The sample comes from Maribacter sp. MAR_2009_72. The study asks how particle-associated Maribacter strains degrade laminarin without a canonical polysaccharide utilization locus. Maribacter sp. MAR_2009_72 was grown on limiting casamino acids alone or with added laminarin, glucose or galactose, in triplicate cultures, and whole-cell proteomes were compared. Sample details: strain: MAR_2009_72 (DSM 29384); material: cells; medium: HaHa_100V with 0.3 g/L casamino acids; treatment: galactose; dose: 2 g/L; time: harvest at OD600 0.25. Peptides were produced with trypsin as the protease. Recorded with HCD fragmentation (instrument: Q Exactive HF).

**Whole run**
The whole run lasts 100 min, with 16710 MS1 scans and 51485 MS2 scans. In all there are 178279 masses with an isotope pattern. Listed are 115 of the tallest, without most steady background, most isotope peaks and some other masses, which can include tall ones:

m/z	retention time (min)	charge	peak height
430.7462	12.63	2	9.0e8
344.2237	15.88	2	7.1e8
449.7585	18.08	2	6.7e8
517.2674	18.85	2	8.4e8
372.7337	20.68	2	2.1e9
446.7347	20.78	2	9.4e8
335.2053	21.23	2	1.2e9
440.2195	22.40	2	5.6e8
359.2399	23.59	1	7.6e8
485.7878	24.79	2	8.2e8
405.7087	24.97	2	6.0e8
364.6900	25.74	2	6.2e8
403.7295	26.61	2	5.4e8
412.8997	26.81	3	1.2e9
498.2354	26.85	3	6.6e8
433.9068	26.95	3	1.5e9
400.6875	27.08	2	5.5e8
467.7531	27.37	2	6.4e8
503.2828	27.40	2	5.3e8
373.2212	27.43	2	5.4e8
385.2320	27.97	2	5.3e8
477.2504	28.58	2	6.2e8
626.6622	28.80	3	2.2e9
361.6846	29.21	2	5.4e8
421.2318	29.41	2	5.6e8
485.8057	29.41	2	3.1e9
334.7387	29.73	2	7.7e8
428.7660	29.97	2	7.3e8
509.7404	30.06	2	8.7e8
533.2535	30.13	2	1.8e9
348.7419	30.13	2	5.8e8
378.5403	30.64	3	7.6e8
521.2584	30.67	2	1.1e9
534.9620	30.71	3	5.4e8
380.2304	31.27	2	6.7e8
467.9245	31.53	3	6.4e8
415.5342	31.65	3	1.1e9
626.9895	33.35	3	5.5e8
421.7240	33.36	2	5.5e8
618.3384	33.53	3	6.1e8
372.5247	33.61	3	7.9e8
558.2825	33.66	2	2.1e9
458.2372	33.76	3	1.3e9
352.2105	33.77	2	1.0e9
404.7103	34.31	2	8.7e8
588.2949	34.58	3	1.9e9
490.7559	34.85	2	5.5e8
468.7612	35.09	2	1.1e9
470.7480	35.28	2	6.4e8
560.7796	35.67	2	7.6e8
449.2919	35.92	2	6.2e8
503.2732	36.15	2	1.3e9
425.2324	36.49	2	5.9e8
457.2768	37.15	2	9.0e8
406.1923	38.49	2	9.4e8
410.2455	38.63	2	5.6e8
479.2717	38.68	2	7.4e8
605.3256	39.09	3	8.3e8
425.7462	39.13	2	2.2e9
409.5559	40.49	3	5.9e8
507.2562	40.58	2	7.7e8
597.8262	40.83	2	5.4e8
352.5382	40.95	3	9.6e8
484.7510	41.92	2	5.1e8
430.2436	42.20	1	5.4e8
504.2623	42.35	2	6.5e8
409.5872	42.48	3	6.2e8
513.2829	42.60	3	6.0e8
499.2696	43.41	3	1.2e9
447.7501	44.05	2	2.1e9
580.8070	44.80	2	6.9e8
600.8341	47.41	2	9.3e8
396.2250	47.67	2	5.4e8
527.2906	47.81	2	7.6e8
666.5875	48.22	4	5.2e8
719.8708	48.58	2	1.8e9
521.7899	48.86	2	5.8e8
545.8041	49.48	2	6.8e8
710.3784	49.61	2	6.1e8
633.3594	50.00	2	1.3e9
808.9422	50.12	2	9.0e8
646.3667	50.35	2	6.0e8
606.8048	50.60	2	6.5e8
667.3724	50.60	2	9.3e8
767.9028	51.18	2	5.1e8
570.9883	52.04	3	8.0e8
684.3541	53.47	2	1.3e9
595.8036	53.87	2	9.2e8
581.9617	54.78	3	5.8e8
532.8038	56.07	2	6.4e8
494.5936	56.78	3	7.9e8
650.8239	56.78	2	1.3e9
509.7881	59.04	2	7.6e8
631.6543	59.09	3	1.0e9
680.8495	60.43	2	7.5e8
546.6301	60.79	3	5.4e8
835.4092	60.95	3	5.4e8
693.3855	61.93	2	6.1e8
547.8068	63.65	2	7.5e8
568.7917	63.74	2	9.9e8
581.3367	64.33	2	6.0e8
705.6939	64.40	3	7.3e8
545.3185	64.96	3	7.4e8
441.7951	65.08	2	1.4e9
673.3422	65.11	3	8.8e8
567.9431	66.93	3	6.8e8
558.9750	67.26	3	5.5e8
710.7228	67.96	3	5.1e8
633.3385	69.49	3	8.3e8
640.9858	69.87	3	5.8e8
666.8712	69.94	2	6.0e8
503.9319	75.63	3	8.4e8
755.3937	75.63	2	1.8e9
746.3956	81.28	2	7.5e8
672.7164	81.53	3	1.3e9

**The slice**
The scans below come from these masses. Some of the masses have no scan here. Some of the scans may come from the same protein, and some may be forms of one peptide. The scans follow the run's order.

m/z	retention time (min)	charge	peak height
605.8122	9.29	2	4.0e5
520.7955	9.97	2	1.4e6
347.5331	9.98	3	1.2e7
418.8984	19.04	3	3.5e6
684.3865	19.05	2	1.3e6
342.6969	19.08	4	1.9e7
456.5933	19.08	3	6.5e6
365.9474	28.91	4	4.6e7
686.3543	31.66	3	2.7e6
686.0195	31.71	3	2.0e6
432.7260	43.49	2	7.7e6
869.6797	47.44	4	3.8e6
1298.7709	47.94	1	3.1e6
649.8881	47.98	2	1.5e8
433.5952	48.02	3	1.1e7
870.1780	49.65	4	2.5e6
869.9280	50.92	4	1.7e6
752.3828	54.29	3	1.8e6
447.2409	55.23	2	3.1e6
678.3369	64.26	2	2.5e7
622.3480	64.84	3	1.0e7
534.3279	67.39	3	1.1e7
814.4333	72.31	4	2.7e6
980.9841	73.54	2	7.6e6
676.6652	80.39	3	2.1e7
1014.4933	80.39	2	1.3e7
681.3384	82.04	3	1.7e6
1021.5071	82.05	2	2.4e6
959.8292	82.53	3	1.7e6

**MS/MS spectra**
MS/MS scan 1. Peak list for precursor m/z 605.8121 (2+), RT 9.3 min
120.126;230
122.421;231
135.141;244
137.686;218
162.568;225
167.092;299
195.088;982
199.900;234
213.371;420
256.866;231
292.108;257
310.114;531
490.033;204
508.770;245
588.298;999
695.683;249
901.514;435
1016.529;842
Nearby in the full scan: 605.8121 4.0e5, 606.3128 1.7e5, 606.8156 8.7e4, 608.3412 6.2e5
Ions assigned:
  901.514 y_8
  1016.529 y_9 +D
  508.770 y_9 2+
  195.088 b_2 +GH
  310.114 b_3 +D
  292.108 b_3-H2O
  167.092 a_2
Call: GHDVEARPTTK
Match probability: 0.60

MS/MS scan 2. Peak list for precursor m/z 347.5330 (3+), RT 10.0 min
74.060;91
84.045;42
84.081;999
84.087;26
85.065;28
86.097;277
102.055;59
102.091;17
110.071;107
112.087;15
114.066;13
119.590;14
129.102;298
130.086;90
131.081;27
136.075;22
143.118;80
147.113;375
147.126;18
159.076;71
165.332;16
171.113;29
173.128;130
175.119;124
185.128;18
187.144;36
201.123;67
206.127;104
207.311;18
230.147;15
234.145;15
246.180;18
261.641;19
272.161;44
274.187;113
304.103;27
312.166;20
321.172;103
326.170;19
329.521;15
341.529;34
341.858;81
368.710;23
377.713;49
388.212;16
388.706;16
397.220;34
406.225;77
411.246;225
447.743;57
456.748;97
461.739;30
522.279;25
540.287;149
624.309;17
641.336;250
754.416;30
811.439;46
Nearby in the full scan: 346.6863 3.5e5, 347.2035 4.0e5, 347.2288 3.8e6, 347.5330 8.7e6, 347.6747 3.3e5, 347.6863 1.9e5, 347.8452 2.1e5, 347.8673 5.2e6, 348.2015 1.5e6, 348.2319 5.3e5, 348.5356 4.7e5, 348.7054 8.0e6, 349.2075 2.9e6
Ions assigned:
  175.119 y_1 +R
  274.187 y_2 +V
  411.246 y_3 +H
  206.127 y_3 2+
  540.287 y_4 +E
  641.336 y_5 +T
  321.172 y_5 2+
  754.416 y_6 +L
  377.713 y_6 2+
  811.439 y_7 +G
  406.225 y_7 2+
  456.748 y_8 2+ +T
  230.147 b_2 +KT
  522.279 y_4-H2O
  261.641 y_4-H2O 2+
  624.309 y_5-NH3
  312.166 y_5-H2O 2+
  368.710 y_6-H2O 2+
  397.220 y_7-H2O 2+
  447.743 y_8-H2O 2+
  341.529 prec-H2O 3+
  341.858 prec-NH3 3+
  131.081 internal TG-CO
  143.118 internal GL-CO
  159.076 internal TG
  171.113 internal GL
  272.161 internal TGL
  74.060 Imm-T
  84.045 Imm-E-H2O
  84.081 Imm-K-NH3
  86.097 Imm-L/I
  102.055 Imm-E
  110.071 Imm-H
  112.087 Imm-R-NH3
Call: KTGLTEHVR
Match probability: 0.99

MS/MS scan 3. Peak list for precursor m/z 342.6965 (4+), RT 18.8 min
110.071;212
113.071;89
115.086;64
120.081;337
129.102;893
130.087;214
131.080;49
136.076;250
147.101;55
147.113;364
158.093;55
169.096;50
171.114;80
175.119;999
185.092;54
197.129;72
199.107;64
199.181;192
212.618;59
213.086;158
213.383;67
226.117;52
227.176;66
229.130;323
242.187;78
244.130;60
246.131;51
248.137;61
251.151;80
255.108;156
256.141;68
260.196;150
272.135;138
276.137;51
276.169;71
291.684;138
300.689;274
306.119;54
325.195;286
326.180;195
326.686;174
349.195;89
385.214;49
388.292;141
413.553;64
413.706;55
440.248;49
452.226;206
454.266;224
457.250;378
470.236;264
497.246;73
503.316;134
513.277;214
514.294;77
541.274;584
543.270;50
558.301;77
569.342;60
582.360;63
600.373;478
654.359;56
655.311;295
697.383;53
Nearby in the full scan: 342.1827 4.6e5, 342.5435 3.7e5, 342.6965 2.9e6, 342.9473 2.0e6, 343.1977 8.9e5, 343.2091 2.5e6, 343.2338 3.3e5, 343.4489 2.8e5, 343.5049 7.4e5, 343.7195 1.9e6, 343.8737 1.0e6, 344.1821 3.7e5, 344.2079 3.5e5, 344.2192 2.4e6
Ions assigned:
  147.113 y_1 +K
  260.196 y_2 +I
  388.292 y_3 +K
  503.316 y_4 +D
  600.373 y_5 +P
  300.689 y_5 2+
  385.214 b_3 +IDR
  654.359 b_6 +PTA
  129.102 y_1-H2O
  130.087 y_1-NH3
  242.187 y_2-H2O
  582.360 y_5-H2O
  291.684 y_5-H2O 2+
  697.383 y_6-NH3
  349.195 y_6-NH3 2+
  454.266 internal PDKI
  470.236 internal DRPT
Call: IDRPTANPDKIK
Match probability: 0.99

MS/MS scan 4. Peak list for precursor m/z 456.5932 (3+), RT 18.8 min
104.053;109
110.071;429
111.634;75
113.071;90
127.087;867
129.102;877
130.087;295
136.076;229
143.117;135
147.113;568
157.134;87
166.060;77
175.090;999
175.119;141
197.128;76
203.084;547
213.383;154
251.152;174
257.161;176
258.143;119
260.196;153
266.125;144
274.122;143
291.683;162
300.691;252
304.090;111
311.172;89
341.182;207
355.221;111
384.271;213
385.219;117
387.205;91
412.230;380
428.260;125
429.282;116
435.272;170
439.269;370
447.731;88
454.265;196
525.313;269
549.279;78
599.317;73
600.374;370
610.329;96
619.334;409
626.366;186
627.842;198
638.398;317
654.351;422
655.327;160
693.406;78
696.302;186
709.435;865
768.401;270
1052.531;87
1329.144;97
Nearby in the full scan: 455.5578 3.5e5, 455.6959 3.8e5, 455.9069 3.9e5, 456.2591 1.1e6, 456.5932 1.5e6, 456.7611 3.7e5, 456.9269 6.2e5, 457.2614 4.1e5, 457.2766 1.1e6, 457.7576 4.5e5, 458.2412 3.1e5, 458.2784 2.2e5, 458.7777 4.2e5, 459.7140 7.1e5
Same neutral mass as scan 3, at another charge and at about the same time. The peaks in common include that scan's b_3, b_6, y_1, y_2, y_5 and y_5 2+.
Ions assigned:
  147.113 y_1 +K
  260.196 y_2 +I
  600.374 y_5 +PDK
  300.691 y_5 2+
  627.842 y_11 2+
  385.219 b_3 +IDR
  654.351 b_6 +PTA
  768.401 b_7 +N
  129.102 y_1-H2O
  130.087 y_1-NH3
  291.683 y_5-H2O 2+
  619.334 y_11-NH3 2+
  341.182 internal PDK
  454.265 internal PDKI
Call: IDRPTANPDKIK
Match probability: 0.99
Looks chimeric with: AMALIHQK [z=2] - b_2 203.084, b_3 274.122, b_4 387.205, y_3 412.230, y_4 525.313, y_5 638.398, y_6 709.435

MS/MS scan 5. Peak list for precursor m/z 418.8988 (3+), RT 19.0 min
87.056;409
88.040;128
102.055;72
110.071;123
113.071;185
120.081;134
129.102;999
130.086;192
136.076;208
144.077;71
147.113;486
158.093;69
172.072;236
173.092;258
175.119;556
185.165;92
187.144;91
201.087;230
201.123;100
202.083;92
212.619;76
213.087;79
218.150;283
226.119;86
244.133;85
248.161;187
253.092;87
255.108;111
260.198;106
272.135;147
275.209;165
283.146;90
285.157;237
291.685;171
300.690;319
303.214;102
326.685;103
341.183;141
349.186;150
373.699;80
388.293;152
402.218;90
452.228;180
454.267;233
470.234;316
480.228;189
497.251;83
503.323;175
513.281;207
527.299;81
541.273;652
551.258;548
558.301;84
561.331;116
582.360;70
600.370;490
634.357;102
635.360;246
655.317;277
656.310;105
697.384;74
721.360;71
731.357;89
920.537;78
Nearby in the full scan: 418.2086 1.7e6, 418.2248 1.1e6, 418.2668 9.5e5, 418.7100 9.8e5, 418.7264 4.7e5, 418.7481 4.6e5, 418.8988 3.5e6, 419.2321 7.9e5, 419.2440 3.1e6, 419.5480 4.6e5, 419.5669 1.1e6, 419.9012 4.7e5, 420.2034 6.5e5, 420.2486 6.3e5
Against scan 3, this peptide measures about 113.08 Da lighter. Shared peaks include that scan's y_1, y_2, y_3, y_4, y_5 and y_5 2+. Moved by the same mass: that scan's b_3 to 272.135 (b_2 here), b_6 to 541.273 (b_5 here).
Ions assigned:
  147.113 y_1 +K
  260.198 y_2 +I
  388.293 y_3 +K
  503.323 y_4 +D
  600.370 y_5 +P
  300.690 y_5 2+
  272.135 b_2 +DR
  470.234 b_4 +PT
  541.273 b_5 +A
  655.317 b_6 +N
  129.102 y_1-H2O
  130.086 y_1-NH3
  582.360 y_5-H2O
  291.685 y_5-H2O 2+
  697.384 y_6-NH3
  561.331 y_10-H2O 2+
  255.108 b_2-NH3
  452.228 b_4-H2O
  88.040 a_1
  513.281 a_5
  341.183 internal PDK
  454.267 internal PDKI
  87.056 Imm-N
Call: DRPTANPDKIK
Match probability: 0.99

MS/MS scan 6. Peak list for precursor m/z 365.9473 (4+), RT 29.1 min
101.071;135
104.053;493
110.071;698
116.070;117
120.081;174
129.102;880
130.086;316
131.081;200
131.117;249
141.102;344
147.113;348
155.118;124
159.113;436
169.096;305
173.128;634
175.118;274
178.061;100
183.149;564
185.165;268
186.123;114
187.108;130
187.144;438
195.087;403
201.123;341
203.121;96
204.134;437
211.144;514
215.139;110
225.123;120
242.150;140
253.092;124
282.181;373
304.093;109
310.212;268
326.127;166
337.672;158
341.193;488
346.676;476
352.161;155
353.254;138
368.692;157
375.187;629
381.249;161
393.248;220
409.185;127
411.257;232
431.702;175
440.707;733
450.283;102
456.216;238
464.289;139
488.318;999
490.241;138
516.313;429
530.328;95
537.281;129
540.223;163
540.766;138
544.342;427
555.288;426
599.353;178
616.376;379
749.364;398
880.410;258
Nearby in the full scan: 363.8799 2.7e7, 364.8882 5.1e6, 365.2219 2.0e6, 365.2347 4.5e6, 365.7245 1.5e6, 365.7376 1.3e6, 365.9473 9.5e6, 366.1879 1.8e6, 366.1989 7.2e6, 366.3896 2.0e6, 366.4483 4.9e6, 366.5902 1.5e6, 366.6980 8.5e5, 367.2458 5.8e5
Ions assigned:
  147.113 y_1 +K
  204.134 y_2 +G
  341.193 y_3 +H
  456.216 y_4 +D
  555.288 y_5 +V
  346.676 y_6 2+ +H
  749.364 y_7 +G
  375.187 y_7 2+
  880.410 y_8 +M
  440.707 y_8 2+
  490.241 y_9 2+ +V
  540.766 y_10 2+ +T
  169.096 b_2 +AP
  282.181 b_3 +I
  381.249 b_4 +V
  129.102 y_1-H2O
  130.086 y_1-NH3
  186.123 y_2-H2O
  187.108 y_2-NH3
  537.281 y_5-H2O
  337.672 y_6-H2O 2+
  431.702 y_8-H2O 2+
  464.289 b_5-H2O
  141.102 a_2
  353.254 a_4
  173.128 internal VT-CO
  183.149 internal PI-CO
  195.087 internal GH
  201.123 internal VT
  211.144 internal PI
  253.092 internal DH
  310.212 internal PIV
  326.127 internal MGH
  352.161 internal HVD
  409.185 internal GHVD
  411.257 internal PIVT
  104.053 Imm-M
  110.071 Imm-H
Call: APIVTVMGHVDHGK
Match probability: 0.99

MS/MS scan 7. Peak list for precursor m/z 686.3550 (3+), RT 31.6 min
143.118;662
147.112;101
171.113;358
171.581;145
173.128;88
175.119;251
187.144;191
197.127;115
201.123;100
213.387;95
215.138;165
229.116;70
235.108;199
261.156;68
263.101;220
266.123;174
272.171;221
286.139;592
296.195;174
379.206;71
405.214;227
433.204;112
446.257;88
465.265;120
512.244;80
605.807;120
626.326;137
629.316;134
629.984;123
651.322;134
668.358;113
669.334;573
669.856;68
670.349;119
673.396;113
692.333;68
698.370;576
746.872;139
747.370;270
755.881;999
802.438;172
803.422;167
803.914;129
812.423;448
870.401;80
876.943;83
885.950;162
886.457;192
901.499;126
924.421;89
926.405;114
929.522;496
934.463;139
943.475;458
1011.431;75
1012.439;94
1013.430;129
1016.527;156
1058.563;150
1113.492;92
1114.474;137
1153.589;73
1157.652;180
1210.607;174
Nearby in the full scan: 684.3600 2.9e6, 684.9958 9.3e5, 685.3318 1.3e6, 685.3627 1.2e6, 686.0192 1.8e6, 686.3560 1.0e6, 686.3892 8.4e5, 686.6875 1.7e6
Ions assigned:
  147.112 y_1 +K
  446.257 y_4 +PTT
  673.396 y_6 +AR
  802.438 y_7 +E
  901.499 y_8 +V
  1016.527 y_9 +D
  1153.589 y_10 +H
  1210.607 y_11 +G
  605.807 y_11 2+
  669.856 y_12 2+ +K
  698.370 y_13 2+ +G
  755.881 y_14 2+ +N[Deamidated]
  812.423 y_15 2+ +L
  885.950 y_16 2+ +F
  943.475 y_17 2+ +D
  629.316 y_17 3+
  171.113 b_2 +AV
  286.139 b_3 +D
  433.204 b_4 +F
  692.333 b_13 2+
  746.872 y_14-H2O 2+
  747.370 y_14-NH3 2+
  803.422 y_15-H2O 2+
  803.914 y_15-NH3 2+
  876.943 y_16-H2O 2+
  934.463 y_17-H2O 2+
  512.244 b_10-NH3 2+
  143.118 a_2
  405.214 a_4
  201.123 internal LN[Deamidated]-CO
  229.116 internal LN[Deamidated]
  235.108 internal DF-CO
  261.156 internal FL
  263.101 internal DF
  886.457 y_16 2+ 13C
Call: AVDFLN[Deamidated]GKGHDVEARPTTK isolated at M+1
Match probability: 0.90

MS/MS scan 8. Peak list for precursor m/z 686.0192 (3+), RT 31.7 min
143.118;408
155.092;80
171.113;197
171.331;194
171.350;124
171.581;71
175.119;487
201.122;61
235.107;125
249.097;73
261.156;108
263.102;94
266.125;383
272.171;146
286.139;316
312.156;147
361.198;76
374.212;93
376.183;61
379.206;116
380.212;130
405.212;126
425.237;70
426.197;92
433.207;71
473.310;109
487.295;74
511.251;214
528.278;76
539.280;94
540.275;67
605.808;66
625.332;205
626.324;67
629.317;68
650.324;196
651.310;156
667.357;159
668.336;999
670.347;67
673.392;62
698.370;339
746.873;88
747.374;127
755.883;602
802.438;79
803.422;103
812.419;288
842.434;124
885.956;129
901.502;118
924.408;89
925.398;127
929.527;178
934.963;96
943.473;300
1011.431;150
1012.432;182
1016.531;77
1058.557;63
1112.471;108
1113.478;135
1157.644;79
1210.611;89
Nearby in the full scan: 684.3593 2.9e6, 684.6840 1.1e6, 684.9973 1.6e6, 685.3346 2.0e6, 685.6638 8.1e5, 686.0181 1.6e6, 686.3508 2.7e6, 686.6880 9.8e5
Ions assigned:
  673.392 y_6
  802.438 y_7 +E
  901.502 y_8 +V
  1016.531 y_9 +D
  1210.611 y_11 +GH
  605.808 y_11 2+
  698.370 y_13 2+ +GK
  755.883 y_14 2+ +N[Deamidated]
  812.419 y_15 2+ +L
  885.956 y_16 2+ +F
  943.473 y_17 2+ +D
  629.317 y_17 3+
  171.113 b_2 +AV
  286.139 b_3 +D
  433.207 b_4 +F
  746.873 y_14-H2O 2+
  747.374 y_14-NH3 2+
  803.422 y_15-H2O 2+
  934.963 y_17-NH3 2+
  528.278 b_5-H2O
  143.118 a_2
  405.212 a_4
  376.183 internal DFL
Call: AVDFLN[Deamidated]GKGHDVEARPTTK
Match probability: 0.98

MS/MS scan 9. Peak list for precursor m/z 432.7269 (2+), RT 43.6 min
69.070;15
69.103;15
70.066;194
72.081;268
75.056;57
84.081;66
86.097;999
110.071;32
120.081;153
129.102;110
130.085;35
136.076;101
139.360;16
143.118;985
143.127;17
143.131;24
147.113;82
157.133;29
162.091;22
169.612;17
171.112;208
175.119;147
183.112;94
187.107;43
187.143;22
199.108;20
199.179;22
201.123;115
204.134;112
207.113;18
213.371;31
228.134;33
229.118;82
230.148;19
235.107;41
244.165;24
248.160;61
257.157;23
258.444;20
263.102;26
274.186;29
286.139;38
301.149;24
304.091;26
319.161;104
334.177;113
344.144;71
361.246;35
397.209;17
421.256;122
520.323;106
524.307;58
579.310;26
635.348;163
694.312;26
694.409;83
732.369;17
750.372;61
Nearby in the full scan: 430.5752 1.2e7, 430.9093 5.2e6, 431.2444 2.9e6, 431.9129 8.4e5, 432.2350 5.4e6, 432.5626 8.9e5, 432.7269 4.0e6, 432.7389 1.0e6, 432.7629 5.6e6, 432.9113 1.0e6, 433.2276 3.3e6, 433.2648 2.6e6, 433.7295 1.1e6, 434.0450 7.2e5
Ions assigned:
  147.113 y_1 +K
  204.134 y_2 +G
  319.161 y_3 +N[Deamidated]
  579.310 y_5 +FL
  397.209 y_7 2+ +VD
  171.112 b_2 +AV
  286.139 b_3 +D
  129.102 y_1-H2O
  130.085 y_1-NH3
  187.107 y_2-NH3
  301.149 y_3-H2O
  143.118 a_2
  201.123 internal LN[Deamidated]-CO
  229.118 internal LN[Deamidated]
  235.107 internal DF-CO
  263.102 internal DF
  72.081 Imm-V
  84.081 Imm-K-NH3
  86.097 Imm-L/I
  120.081 Imm-F
Call: AVDFLN[Deamidated]GK
Match probability: 0.99

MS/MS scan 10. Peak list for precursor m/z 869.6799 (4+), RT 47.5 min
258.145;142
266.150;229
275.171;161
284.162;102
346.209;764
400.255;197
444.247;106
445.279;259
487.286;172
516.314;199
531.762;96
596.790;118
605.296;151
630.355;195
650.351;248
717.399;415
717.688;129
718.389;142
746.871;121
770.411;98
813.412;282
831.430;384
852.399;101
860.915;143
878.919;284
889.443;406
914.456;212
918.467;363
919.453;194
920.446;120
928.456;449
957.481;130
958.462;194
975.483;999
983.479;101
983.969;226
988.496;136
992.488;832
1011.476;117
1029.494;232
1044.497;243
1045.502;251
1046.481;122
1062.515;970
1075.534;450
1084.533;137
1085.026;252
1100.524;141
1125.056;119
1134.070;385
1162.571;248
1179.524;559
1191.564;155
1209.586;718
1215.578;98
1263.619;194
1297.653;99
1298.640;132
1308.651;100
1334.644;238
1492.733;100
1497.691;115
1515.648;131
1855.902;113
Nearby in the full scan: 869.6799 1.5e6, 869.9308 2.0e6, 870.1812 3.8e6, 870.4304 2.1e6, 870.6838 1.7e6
Ions assigned:
  275.171 y_2 +QK
  346.209 y_3 +A
  445.279 y_4 +V
  516.314 y_5 +A
  630.355 y_6 +N
  831.430 y_8 +NS
  918.467 y_9 +S
  975.483 y_10 +G
  1062.515 y_11 +S
  531.762 y_11 2+
  1209.586 y_12 +F
  605.296 y_12 2+
  1308.651 y_13 +V
  1492.733 y_15 +PS
  746.871 y_15 2+
  487.286 b_5
  650.351 b_6 +Y
  813.412 b_7 +Y
  914.456 b_8 +T
  1029.494 b_9 +D
  1100.524 b_10 +A
  1515.648 b_14
  878.919 b_16 2+ +KL
  1855.902 b_17 +V
  928.456 b_17 2+
  992.488 b_18 2+ +Q
  1084.533 b_20 2+ +PS
  1134.070 b_21 2+ +V
  920.446 b_26 3+
  258.145 y_2-NH3
  957.481 y_10-H2O
  958.462 y_10-NH3
  1044.497 y_11-H2O
  1045.502 y_11-NH3
  1191.564 y_12-H2O
  1011.476 b_9-H2O
  919.453 b_17-H2O 2+
  983.479 b_18-H2O 2+
  983.969 b_18-NH3 2+
  1075.534 b_20-H2O 2+
  1125.056 b_21-H2O 2+
  266.150 internal PSV-H2O
  284.162 internal PSV
  400.255 internal KTGI
  1085.026 b_20 2+ 13C
Call: SKTGIYYTDANGEDKLVQPSVFSGSNSNAVAQK
Match probability: 0.99

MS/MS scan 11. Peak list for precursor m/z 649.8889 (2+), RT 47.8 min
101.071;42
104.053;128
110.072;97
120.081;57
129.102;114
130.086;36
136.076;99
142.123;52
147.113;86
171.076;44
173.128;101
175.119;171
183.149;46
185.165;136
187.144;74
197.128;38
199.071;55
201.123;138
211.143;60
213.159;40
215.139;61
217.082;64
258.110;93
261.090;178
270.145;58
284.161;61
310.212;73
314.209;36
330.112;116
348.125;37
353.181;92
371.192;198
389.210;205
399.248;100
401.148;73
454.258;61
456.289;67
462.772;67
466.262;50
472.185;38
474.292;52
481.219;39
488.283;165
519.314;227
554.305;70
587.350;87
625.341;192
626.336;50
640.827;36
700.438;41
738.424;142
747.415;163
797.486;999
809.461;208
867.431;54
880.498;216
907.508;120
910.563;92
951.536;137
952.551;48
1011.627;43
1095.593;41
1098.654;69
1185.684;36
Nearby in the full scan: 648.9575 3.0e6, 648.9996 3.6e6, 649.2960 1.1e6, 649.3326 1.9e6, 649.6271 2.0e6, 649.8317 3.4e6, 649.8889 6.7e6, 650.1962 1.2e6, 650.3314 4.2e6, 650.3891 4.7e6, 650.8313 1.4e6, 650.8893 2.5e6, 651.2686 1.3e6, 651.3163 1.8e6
Ions assigned:
  147.113 y_1 +K
  488.283 y_5
  587.350 y_6 +V
  700.438 y_7 +L
  797.486 y_8 +P
  399.248 y_8 2+
  1011.627 y_10 +TL
  1098.654 y_11 +S
  1185.684 y_12 +S
  201.123 b_2 +LS
  910.563 b_9
  129.102 y_1-H2O
  130.086 y_1-NH3
  270.145 b_3-H2O
  371.192 b_4-H2O
  173.128 a_2
  310.212 internal PLV
  101.071 Imm-Q
Call: LSSTLPLVVGGQK
Match probability: 0.99

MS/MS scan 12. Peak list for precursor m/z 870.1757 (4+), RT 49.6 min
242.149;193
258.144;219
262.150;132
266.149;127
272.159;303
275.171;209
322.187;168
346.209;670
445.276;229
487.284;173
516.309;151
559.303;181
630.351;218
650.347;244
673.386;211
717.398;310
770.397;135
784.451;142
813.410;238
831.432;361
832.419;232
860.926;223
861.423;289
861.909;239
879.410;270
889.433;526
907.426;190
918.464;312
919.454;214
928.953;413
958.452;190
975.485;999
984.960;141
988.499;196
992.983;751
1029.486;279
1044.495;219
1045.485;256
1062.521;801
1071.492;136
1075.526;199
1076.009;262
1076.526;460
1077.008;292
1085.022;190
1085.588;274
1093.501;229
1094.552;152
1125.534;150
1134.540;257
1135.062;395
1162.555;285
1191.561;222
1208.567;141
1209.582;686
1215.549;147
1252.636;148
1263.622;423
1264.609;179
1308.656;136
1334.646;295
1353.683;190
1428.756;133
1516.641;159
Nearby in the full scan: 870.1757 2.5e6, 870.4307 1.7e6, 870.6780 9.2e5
Ions assigned:
  275.171 y_2 +QK
  346.209 y_3 +A
  445.276 y_4 +V
  516.309 y_5 +A
  630.351 y_6 +N
  717.398 y_7 +S
  831.432 y_8 +N
  918.464 y_9 +S
  975.485 y_10 +G
  1062.521 y_11 +S
  1209.582 y_12 +F
  1308.656 y_13 +V
  487.284 b_5
  650.347 b_6 +Y
  813.410 b_7 +Y
  1029.486 b_9 +TD
  1215.549 b_11 +AN[Deamidated]
  1516.641 b_14 +GED
  879.410 b_16 2+ +KL
  928.953 b_17 2+ +V
  992.983 b_18 2+ +Q
  1085.022 b_20 2+ +PS
  1134.540 b_21 2+ +V
  1044.495 b_30 3+
  258.144 y_2-NH3
  958.452 y_10-NH3
  1045.485 y_11-NH3
  1191.561 y_12-H2O
  1094.552 y_21-NH3 2+
  1076.009 b_20-H2O 2+
  1125.534 b_21-H2O 2+
  242.149 internal AVA
  272.159 internal TGI
Call: SKTGIYYTDAN[Deamidated]GEDKLVQPSVFSGSNSNAVAQK isolated at M+1
Match probability: 0.90

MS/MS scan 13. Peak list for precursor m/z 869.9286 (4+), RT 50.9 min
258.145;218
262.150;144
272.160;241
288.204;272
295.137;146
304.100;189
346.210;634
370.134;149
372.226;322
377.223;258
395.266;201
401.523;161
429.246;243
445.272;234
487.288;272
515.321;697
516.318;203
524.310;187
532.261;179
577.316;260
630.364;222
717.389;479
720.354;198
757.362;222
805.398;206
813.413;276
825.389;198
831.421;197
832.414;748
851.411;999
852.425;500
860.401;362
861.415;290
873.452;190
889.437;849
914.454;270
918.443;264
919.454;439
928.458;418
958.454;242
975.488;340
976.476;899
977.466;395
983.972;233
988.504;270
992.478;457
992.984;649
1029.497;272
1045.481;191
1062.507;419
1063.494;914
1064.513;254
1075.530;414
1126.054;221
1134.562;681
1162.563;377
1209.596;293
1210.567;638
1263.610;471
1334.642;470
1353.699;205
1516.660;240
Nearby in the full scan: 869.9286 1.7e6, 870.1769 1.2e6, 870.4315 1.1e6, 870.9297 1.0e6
Against scan 10, this peptide measures about 0.99 Da heavier. Recurring here: scan 10's b_8, b_9, b_17 2+, b_18 2+, y_3, y_4, y_5 and y_6. Moved by the same mass, divided by the ion's charge: scan 10's y_8 to 832.414, y_9 to 919.454, y_10 to 976.476, y_11 to 1063.494, y_11 2+ to 532.261.
Ions assigned:
  346.210 y_3 +AQK
  445.272 y_4 +V
  516.318 y_5 +A
  630.364 y_6 +N
  717.389 y_7 +S
  832.414 y_8 +N[Deamidated]
  919.454 y_9 +S
  976.476 y_10 +G
  1063.494 y_11 +S
  532.261 y_11 2+
  1210.567 y_12 +F
  487.288 b_5
  813.413 b_7 +YY
  914.454 b_8 +T
  1029.497 b_9 +D
  928.458 b_17 2+
  992.478 b_18 2+ +Q
  805.398 b_22 3+
  258.145 y_2-NH3
  958.454 y_10-H2O
  1045.481 y_11-H2O
  852.425 y_17-NH3 2+
  983.972 b_18-NH3 2+
  1075.530 b_20-H2O 2+
  272.160 internal TGI
  992.984 b_18 2+ 13C
Call: SKTGIYYTDANGEDKLVQPSVFSGSN[Deamidated]SNAVAQK
Match probability: 0.95

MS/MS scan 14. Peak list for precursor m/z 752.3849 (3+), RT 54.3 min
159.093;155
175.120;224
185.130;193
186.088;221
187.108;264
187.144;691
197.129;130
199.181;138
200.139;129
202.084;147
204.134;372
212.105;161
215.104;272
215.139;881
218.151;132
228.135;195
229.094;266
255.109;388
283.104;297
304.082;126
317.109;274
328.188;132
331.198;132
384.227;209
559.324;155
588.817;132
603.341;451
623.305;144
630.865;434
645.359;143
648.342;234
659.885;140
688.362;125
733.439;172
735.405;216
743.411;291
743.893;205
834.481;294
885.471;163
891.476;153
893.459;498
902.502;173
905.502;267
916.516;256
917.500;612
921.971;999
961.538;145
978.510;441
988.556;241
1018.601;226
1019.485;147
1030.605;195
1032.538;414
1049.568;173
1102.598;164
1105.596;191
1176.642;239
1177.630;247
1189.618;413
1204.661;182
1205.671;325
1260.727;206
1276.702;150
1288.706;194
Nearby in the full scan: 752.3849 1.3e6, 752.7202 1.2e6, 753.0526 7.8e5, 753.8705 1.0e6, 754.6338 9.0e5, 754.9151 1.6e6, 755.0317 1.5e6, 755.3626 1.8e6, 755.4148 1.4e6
Ions assigned:
  204.134 y_2 +GK
  893.459 y_17 2+
  921.971 y_18 2+ +G
  978.510 y_19 2+ +L
  229.094 b_3 +GNG
  187.108 y_2-NH3
  283.104 b_4-NH3
Call: GNGALGPADSLEGRPLGNDFIGK
Match probability: 0.60

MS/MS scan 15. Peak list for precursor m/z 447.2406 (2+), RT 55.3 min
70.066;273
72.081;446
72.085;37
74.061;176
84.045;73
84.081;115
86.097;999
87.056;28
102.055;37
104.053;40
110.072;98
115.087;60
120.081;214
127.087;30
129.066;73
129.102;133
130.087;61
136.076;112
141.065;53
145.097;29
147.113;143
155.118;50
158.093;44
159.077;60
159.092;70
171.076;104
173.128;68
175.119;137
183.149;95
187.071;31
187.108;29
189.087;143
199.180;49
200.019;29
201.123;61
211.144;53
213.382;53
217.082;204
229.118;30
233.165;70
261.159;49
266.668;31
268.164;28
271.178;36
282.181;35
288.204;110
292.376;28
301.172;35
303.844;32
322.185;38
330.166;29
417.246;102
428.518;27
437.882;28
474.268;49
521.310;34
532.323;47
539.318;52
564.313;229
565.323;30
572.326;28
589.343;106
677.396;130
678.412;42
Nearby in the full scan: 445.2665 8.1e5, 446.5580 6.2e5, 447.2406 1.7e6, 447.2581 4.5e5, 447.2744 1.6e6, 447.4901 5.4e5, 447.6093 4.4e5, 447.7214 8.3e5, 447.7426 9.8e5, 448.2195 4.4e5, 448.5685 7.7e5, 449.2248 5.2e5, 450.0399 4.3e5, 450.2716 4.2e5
Ions assigned:
  175.119 y_1 +R
  288.204 y_2 +L
  417.246 y_3 +E
  564.313 y_4 +F
  677.396 y_5 +L
  217.082 b_2 +TD
  330.166 b_3 +L
  158.093 y_1-NH3
  271.178 y_2-NH3
  74.061 a_1
  189.087 a_2
  201.123 internal DL-CO
  229.118 internal DL
  233.165 internal LF-CO
  261.159 internal LF
  84.045 Imm-E-H2O
  86.097 Imm-L/I
  102.055 Imm-E
  120.081 Imm-F
Call: TDLFELR
Match probability: 0.85
Also possible: TDIFELR, 0.15

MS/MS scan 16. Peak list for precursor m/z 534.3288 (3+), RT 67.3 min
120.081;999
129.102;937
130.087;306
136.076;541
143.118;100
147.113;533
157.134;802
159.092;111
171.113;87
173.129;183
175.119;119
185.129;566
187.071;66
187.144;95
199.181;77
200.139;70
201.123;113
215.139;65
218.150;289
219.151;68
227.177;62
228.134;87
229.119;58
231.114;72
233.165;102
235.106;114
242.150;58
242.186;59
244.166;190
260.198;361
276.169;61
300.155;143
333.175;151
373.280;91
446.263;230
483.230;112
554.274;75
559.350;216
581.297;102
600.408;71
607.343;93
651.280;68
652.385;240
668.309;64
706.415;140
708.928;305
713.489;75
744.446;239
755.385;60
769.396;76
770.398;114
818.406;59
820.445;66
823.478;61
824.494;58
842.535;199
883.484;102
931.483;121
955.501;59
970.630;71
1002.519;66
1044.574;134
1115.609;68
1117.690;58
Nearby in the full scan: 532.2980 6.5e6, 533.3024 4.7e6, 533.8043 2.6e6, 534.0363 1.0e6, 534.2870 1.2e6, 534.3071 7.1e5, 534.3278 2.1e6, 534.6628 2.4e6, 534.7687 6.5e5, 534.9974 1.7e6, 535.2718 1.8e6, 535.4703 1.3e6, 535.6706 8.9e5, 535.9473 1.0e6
Ions assigned:
  147.113 y_1 +K
  260.198 y_2 +L
  373.280 y_3 +I
  187.144 y_3 2+
  600.408 y_5 +NI
  713.489 y_6 +L
  842.535 y_7 +E
  970.630 y_8 +K
  1117.690 y_9 +F
  559.350 y_9 2+
  652.385 y_11 2+ +GE
  708.928 y_12 2+ +L
  744.446 y_13 2+ +A
  185.129 b_2 +IA
  1115.609 b_10
  129.102 y_1-H2O
  130.087 y_1-NH3
  242.186 y_2-H2O
  157.134 a_2
  143.118 internal LG-CO
  171.113 internal LG
  187.071 internal GE
  199.181 internal II-CO
  200.139 internal LN-CO
  227.177 internal II
  228.134 internal LN
  242.150 internal ALG
  276.169 internal FK
  300.155 internal LGE
  120.081 Imm-F
Call: IALGEFKELNIILK
Match probability: 0.99

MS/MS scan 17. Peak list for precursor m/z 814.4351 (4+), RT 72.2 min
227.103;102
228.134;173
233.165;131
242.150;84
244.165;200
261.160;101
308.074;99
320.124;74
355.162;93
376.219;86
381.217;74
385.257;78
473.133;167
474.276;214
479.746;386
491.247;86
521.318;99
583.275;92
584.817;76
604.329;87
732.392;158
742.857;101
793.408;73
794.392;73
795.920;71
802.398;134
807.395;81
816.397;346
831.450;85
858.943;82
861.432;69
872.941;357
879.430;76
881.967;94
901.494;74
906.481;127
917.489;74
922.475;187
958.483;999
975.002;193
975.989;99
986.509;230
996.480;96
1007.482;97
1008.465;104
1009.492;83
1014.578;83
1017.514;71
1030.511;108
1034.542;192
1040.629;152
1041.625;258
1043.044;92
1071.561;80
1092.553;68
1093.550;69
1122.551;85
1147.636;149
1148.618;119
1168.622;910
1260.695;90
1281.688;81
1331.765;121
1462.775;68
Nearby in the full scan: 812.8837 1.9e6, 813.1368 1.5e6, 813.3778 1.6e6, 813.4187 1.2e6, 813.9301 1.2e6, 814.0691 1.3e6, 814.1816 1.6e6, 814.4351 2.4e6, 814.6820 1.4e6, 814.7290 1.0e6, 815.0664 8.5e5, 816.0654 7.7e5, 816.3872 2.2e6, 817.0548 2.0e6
Ions assigned:
  376.219 y_3 +TQK
  491.247 y_4 +D
  604.329 y_5 +I
  732.392 y_6 +Q
  861.432 y_7 +E
  958.483 y_8 +P
  479.746 y_8 2+
  1071.561 y_9 +L
  1168.622 y_10 +P
  584.817 y_10 2+
  1281.688 y_11 +L
  742.857 b_13 2+
  816.397 b_14 2+ +F
  872.941 b_15 2+ +I
  922.475 b_16 2+ +V
  986.509 b_17 2+ +Q
  1043.044 b_18 2+ +L
  807.395 b_14-H2O 2+
  1034.542 b_18-NH3 2+
  227.103 internal PE
  228.134 internal LN
  233.165 internal FI-CO
  242.150 internal QL
  261.160 internal FI
  320.124 internal DGF
  355.162 internal PEQ
  583.275 internal PEQID
Call: KIKELNEDDNIDGFIVQLPLPEQIDTQK isolated at M+2
Match probability: 0.90

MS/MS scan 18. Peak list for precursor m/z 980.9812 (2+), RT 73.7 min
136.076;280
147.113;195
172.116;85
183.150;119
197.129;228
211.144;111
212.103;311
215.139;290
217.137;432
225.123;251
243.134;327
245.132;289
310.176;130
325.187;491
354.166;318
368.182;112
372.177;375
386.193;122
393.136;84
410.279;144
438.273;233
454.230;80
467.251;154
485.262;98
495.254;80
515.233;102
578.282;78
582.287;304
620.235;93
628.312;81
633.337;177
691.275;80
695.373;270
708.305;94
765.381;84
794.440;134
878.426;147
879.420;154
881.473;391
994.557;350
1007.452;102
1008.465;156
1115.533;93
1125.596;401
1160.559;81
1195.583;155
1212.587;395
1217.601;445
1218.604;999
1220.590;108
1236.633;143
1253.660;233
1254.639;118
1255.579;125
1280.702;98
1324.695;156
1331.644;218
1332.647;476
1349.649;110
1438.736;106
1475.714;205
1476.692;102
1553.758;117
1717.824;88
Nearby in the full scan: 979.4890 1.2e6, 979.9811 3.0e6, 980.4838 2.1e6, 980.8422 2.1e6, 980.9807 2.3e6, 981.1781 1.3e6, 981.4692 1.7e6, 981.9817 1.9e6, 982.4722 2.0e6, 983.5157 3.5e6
Ions assigned:
  147.113 y_1 +K
  310.176 y_2 +Y
  495.254 y_4 +NA
  582.287 y_5 +S
  695.373 y_6 +L
  794.440 y_7 +V
  881.473 y_8 +S
  994.557 y_9 +L
  1125.596 y_10 +M
  1253.660 y_11 +Q
  1324.695 y_12 +A
  1438.736 y_13 +N
  1553.758 y_14 +D
  245.132 b_2 +ML
  708.305 b_6
  1236.633 y_11-NH3
  620.235 b_5-NH3
  691.275 b_6-NH3
  217.137 a_2
  136.076 Imm-Y
Call: MLYDNAQMLSVLSNAYK
Match probability: 0.99

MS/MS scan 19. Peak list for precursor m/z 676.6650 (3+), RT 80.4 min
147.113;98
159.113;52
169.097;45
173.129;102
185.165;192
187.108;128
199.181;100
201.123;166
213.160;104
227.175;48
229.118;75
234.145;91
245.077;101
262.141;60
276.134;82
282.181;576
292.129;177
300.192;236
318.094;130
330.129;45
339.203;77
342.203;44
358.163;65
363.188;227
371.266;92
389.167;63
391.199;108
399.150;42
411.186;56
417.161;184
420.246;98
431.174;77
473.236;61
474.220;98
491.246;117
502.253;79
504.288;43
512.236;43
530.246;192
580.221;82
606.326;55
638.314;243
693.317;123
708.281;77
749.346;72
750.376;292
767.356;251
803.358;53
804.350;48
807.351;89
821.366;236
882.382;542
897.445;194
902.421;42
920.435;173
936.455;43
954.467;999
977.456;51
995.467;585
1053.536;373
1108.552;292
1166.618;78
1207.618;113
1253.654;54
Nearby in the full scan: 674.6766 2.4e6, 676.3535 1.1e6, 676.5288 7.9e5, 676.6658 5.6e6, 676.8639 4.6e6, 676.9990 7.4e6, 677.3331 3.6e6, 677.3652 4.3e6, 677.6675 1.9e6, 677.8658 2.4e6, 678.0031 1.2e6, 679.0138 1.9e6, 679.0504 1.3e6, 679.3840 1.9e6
Ions assigned:
  147.113 y_1 +K
  262.141 y_2 +D
  363.188 y_3 +T
  491.246 y_4 +Q
  638.314 y_5 +F
  767.356 y_6 +E
  882.382 y_7 +D
  995.467 y_8 +L
  1108.552 y_9 +L
  1207.618 y_10 +V
  201.123 b_2 +IS
  431.174 b_4 +DD
  530.246 b_5 +V
  821.366 b_7 +YQ
  920.435 b_8 +V
  473.236 y_4-H2O
  474.220 y_4-NH3
  749.346 y_6-H2O
  977.456 y_8-H2O
  512.236 b_5-H2O
  803.358 b_7-H2O
  902.421 b_8-H2O
  173.129 a_2
  502.253 a_5
  185.165 internal VL-CO
  199.181 internal LL-CO
  213.160 internal VL
  227.175 internal LL
  229.118 internal LD
  245.077 internal DE
  276.134 internal FQ
  292.129 internal YQ
  318.094 internal SDD
  330.129 internal DDV
  342.203 internal LLD
  358.163 internal LDE
  391.199 internal VYQ
  417.161 internal SDDV
Call: ISDDVYQVLLDEFQTDK
Match probability: 0.99
Looks chimeric with: VSLVGFGSWSVSK [z=2] - b_2 187.108, y_2 234.145, b_3 300.192, y_4 420.246, y_5 606.326, y_7 750.376, y_8 897.445, y_9 954.467, y_10 1053.536, y_11 1166.618, y_12 1253.654

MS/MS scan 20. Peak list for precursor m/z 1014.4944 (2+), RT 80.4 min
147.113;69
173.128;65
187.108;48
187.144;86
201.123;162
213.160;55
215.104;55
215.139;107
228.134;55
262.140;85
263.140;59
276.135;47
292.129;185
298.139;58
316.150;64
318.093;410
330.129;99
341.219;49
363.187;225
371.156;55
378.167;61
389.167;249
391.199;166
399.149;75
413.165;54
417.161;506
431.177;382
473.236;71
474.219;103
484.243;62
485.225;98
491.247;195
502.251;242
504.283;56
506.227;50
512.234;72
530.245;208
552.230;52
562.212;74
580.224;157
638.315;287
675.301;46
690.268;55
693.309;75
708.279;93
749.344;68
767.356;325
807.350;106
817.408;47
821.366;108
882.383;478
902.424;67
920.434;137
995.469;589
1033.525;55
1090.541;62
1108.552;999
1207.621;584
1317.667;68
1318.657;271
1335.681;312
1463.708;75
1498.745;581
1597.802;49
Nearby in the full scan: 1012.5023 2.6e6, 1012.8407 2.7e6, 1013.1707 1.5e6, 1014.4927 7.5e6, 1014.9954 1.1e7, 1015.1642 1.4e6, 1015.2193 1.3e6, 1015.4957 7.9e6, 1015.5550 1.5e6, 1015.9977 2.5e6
Same neutral mass as scan 19, at another charge and at about the same time. Recurring here: scan 19's y_3, y_4, y_5, y_6, y_7, y_8, y_9 and y_10.
Ions assigned:
  147.113 y_1 +K
  262.140 y_2 +D
  363.187 y_3 +T
  491.247 y_4 +Q
  638.315 y_5 +F
  767.356 y_6 +E
  882.383 y_7 +D
  995.469 y_8 +L
  1108.552 y_9 +L
  1207.621 y_10 +V
  1335.681 y_11 +Q
  1498.745 y_12 +Y
  1597.802 y_13 +V
  201.123 b_2 +IS
  316.150 b_3 +D
  431.177 b_4 +D
  530.245 b_5 +V
  693.309 b_6 +Y
  821.366 b_7 +Q
  920.434 b_8 +V
  1033.525 b_9 +L
  473.236 y_4-H2O
  474.219 y_4-NH3
  749.344 y_6-H2O
  1090.541 y_9-H2O
  1317.667 y_11-H2O
  1318.657 y_11-NH3
  298.139 b_3-H2O
  413.165 b_4-H2O
  512.234 b_5-H2O
  675.301 b_6-H2O
  902.424 b_8-H2O
  173.128 a_2
  502.251 a_5
  187.108 internal DV-CO
  213.160 internal VL
  215.104 internal DV
  228.134 internal QV
  263.140 internal VY
  276.135 internal FQ
  292.129 internal YQ
  318.093 internal SDD
  330.129 internal DDV
  341.219 internal QVL
  378.167 internal DVY
  391.199 internal VYQ
  417.161 internal SDDV
  504.283 internal YQVL
  506.227 internal DVYQ
Call: ISDDVYQVLLDEFQTDK
Match probability: 0.99

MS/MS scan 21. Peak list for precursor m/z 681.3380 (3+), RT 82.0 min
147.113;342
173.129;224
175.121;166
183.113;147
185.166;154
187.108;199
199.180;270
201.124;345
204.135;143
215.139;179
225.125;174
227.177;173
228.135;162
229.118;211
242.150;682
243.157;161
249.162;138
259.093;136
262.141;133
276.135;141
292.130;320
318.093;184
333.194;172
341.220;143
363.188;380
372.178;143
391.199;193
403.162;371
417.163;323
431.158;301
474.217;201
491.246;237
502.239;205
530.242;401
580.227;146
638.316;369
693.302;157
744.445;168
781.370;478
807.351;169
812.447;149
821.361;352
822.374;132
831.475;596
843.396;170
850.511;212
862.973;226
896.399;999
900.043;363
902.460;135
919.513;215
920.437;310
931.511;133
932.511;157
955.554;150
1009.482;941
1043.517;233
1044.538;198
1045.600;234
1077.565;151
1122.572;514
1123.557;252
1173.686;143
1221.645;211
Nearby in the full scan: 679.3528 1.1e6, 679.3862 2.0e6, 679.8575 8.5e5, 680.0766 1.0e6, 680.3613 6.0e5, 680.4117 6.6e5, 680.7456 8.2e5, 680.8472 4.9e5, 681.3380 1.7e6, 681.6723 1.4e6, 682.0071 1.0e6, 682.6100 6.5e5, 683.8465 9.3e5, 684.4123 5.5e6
Relative to scan 20, the neutral mass is about 14.02 Da heavier. Recurring here: that scan's b_6, b_7, b_8, y_1, y_2, y_3, y_4 and y_5. Moved by the same mass: that scan's y_6 to 781.370, y_7 to 896.399, y_8 to 1009.482, y_9 to 1122.572, y_10 to 1221.645.
Ions assigned:
  147.113 y_1 +K
  262.141 y_2 +D
  363.188 y_3 +T
  491.246 y_4 +Q
  638.316 y_5 +F
  781.370 y_6 +E[Methyl]
  896.399 y_7 +D
  1009.482 y_8 +L
  1122.572 y_9 +L
  1221.645 y_10 +V
  201.124 b_2 +IS
  530.242 b_5 +DDV
  693.302 b_6 +Y
  821.361 b_7 +Q
  920.437 b_8 +V
  474.217 y_4-NH3
  183.113 b_2-H2O
  173.129 a_2
  199.180 internal LL-CO
  227.177 internal LL
  228.135 internal QV
  229.118 internal LD
  259.093 internal DE[Methyl]
  276.135 internal FQ
  292.130 internal YQ
  318.093 internal SDD
  341.220 internal QVL
  372.178 internal LDE[Methyl]
  391.199 internal VYQ
  417.163 internal SDDV
Call: ISDDVYQVLLDE[Methyl]FQTDK
Match probability: 0.90

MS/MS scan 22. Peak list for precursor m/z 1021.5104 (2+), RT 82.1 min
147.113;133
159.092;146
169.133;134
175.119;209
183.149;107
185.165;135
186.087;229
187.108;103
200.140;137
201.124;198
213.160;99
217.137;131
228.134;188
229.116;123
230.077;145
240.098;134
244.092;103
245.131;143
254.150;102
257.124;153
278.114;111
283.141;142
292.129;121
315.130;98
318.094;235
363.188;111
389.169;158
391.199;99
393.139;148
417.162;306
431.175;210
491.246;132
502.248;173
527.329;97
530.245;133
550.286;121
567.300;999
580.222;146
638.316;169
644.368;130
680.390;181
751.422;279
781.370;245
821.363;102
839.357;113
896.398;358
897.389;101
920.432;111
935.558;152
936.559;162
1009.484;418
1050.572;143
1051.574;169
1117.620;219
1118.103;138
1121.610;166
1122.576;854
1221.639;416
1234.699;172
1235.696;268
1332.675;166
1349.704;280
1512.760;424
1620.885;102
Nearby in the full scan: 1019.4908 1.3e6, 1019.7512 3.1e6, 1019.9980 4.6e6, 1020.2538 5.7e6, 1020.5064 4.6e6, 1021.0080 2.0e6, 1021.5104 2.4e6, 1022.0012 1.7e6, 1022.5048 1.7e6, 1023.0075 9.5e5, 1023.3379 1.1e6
The same neutral mass as scan 21, in a different charge state and at about the same time. Shared peaks include scan 21's y_3, y_4, y_5, y_6, y_7, y_8, y_9 and y_10.
Ions assigned:
  147.113 y_1 +K
  363.188 y_3 +TD
  491.246 y_4 +Q
  638.316 y_5 +F
  781.370 y_6 +E[Methyl]
  896.398 y_7 +D
  1009.484 y_8 +L
  1122.576 y_9 +L
  1221.639 y_10 +V
  1349.704 y_11 +Q
  1512.760 y_12 +Y
  201.124 b_2 +IS
  431.175 b_4 +DD
  530.245 b_5 +V
  821.363 b_7 +YQ
  920.432 b_8 +V
  1332.675 y_11-NH3
  502.248 a_5
  318.094 internal SDD
  391.199 internal VYQ
  417.162 internal SDDV
Call: ISDDVYQVLLDE[Methyl]FQTDK
Match probability: 0.90

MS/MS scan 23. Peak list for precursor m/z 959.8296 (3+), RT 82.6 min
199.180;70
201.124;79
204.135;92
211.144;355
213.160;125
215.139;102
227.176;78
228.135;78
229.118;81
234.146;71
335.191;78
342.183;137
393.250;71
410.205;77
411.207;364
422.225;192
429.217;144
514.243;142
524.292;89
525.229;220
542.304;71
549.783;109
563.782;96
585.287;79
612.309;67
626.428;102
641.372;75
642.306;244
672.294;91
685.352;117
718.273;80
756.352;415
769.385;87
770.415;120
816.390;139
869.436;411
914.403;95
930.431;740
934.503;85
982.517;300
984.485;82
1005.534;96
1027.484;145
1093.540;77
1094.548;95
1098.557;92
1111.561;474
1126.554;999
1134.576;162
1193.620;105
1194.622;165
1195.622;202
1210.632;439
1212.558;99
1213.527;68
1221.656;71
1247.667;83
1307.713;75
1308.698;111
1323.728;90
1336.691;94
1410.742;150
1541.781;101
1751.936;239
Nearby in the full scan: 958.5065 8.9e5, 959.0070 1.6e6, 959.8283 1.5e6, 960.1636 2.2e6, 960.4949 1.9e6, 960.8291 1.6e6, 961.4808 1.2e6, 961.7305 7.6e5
Ions assigned:
  234.146 y_2 +SK
  335.191 y_3 +T
  422.225 y_4 +S
  585.287 y_5 +Y
  642.306 y_6 +G
  756.352 y_7 +N
  869.436 y_8 +I
  982.517 y_9 +I
  1111.561 y_10 +E
  1210.632 y_11 +V
  1323.728 y_12 +L
  1410.742 y_13 +S
  1541.781 y_14 +M
  1751.936 y_16 +PI
  213.160 b_2 +VI
  685.352 b_6
  816.390 b_7 +M
  930.431 b_8 +N
  1027.484 b_9 +P
  514.243 b_9 2+
  1126.554 b_10 +V
  563.782 b_10 2+
  612.309 b_11 2+ +P
  1336.691 b_12 +I
  1093.540 y_10-H2O
  1094.548 y_10-NH3
  1193.620 y_11-NH3
  769.385 b_14-NH3 2+
  1098.557 a_10
  1308.698 a_12
  199.180 internal II-CO
  201.124 internal SL
  211.144 internal PI
  227.176 internal II
  228.135 internal IN
  229.118 internal VE
  342.183 internal PIM
  429.217 internal PIMS
  542.304 internal PIMSL
  641.372 internal PIMSLV
Call: VIGMHFMNPVPIMSLVEIINGYSTSK
Match probability: 0.99

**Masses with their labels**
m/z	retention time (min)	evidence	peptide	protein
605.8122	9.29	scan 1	GHDVEARPTTK (uncertain)	infB, if the peptide is right
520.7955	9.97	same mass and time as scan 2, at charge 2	KTGLTEHVR	-
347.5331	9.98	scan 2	KTGLTEHVR	-
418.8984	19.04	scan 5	DRPTANPDKIK	a variant or close relative of infB
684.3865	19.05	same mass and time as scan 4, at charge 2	IDRPTANPDKIK	a variant or close relative of infB
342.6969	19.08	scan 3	IDRPTANPDKIK	a variant or close relative of infB
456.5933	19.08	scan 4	IDRPTANPDKIK	a variant or close relative of infB
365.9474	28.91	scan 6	APIVTVMGHVDHGK	infB
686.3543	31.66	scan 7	AVDFLN[Deamidated]GKGHDVEARPTTK isolated at M+1	infB
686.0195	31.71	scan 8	AVDFLN[Deamidated]GKGHDVEARPTTK	infB
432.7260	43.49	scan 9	AVDFLN[Deamidated]GK	infB
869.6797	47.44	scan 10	SKTGIYYTDANGEDKLVQPSVFSGSNSNAVAQK	-
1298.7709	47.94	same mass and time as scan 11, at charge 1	LSSTLPLVVGGQK	-
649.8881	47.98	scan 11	LSSTLPLVVGGQK	-
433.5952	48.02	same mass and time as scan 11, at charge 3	LSSTLPLVVGGQK	-
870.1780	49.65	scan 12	SKTGIYYTDAN[Deamidated]GEDKLVQPSVFSGSNSNAVAQK isolated at M+1	-
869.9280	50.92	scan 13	SKTGIYYTDANGEDKLVQPSVFSGSN[Deamidated]SNAVAQK	-
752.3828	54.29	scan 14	GNGALGPADSLEGRPLGNDFIGK (uncertain)	-
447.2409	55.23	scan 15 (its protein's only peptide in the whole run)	TDLFELR	Carbon-nitrogen hydrolase (A0A223VC50) (rests on one peptide)
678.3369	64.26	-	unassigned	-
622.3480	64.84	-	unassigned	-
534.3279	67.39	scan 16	IALGEFKELNIILK	a variant or close relative of infB
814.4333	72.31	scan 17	KIKELNEDDNIDGFIVQLPLPEQIDTQK isolated at M+2	-
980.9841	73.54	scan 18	MLYDNAQMLSVLSNAYK	-
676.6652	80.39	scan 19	ISDDVYQVLLDEFQTDK	infB
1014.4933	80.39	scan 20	ISDDVYQVLLDEFQTDK	infB
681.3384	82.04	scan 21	ISDDVYQVLLDE[Methyl]FQTDK	infB
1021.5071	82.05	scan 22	ISDDVYQVLLDE[Methyl]FQTDK	infB
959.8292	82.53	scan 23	VIGMHFMNPVPIMSLVEIINGYSTSK	-

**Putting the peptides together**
- Scans 3, 4, 5, 6, 7, 8, 9, 16, 19, 20, 21 and 22: 7 peptides of Translation initiation factor IF-2 (infB, A0A1H4MT72, Maribacter dokdonensis) or of its close relatives. Scan 1 may belong here too.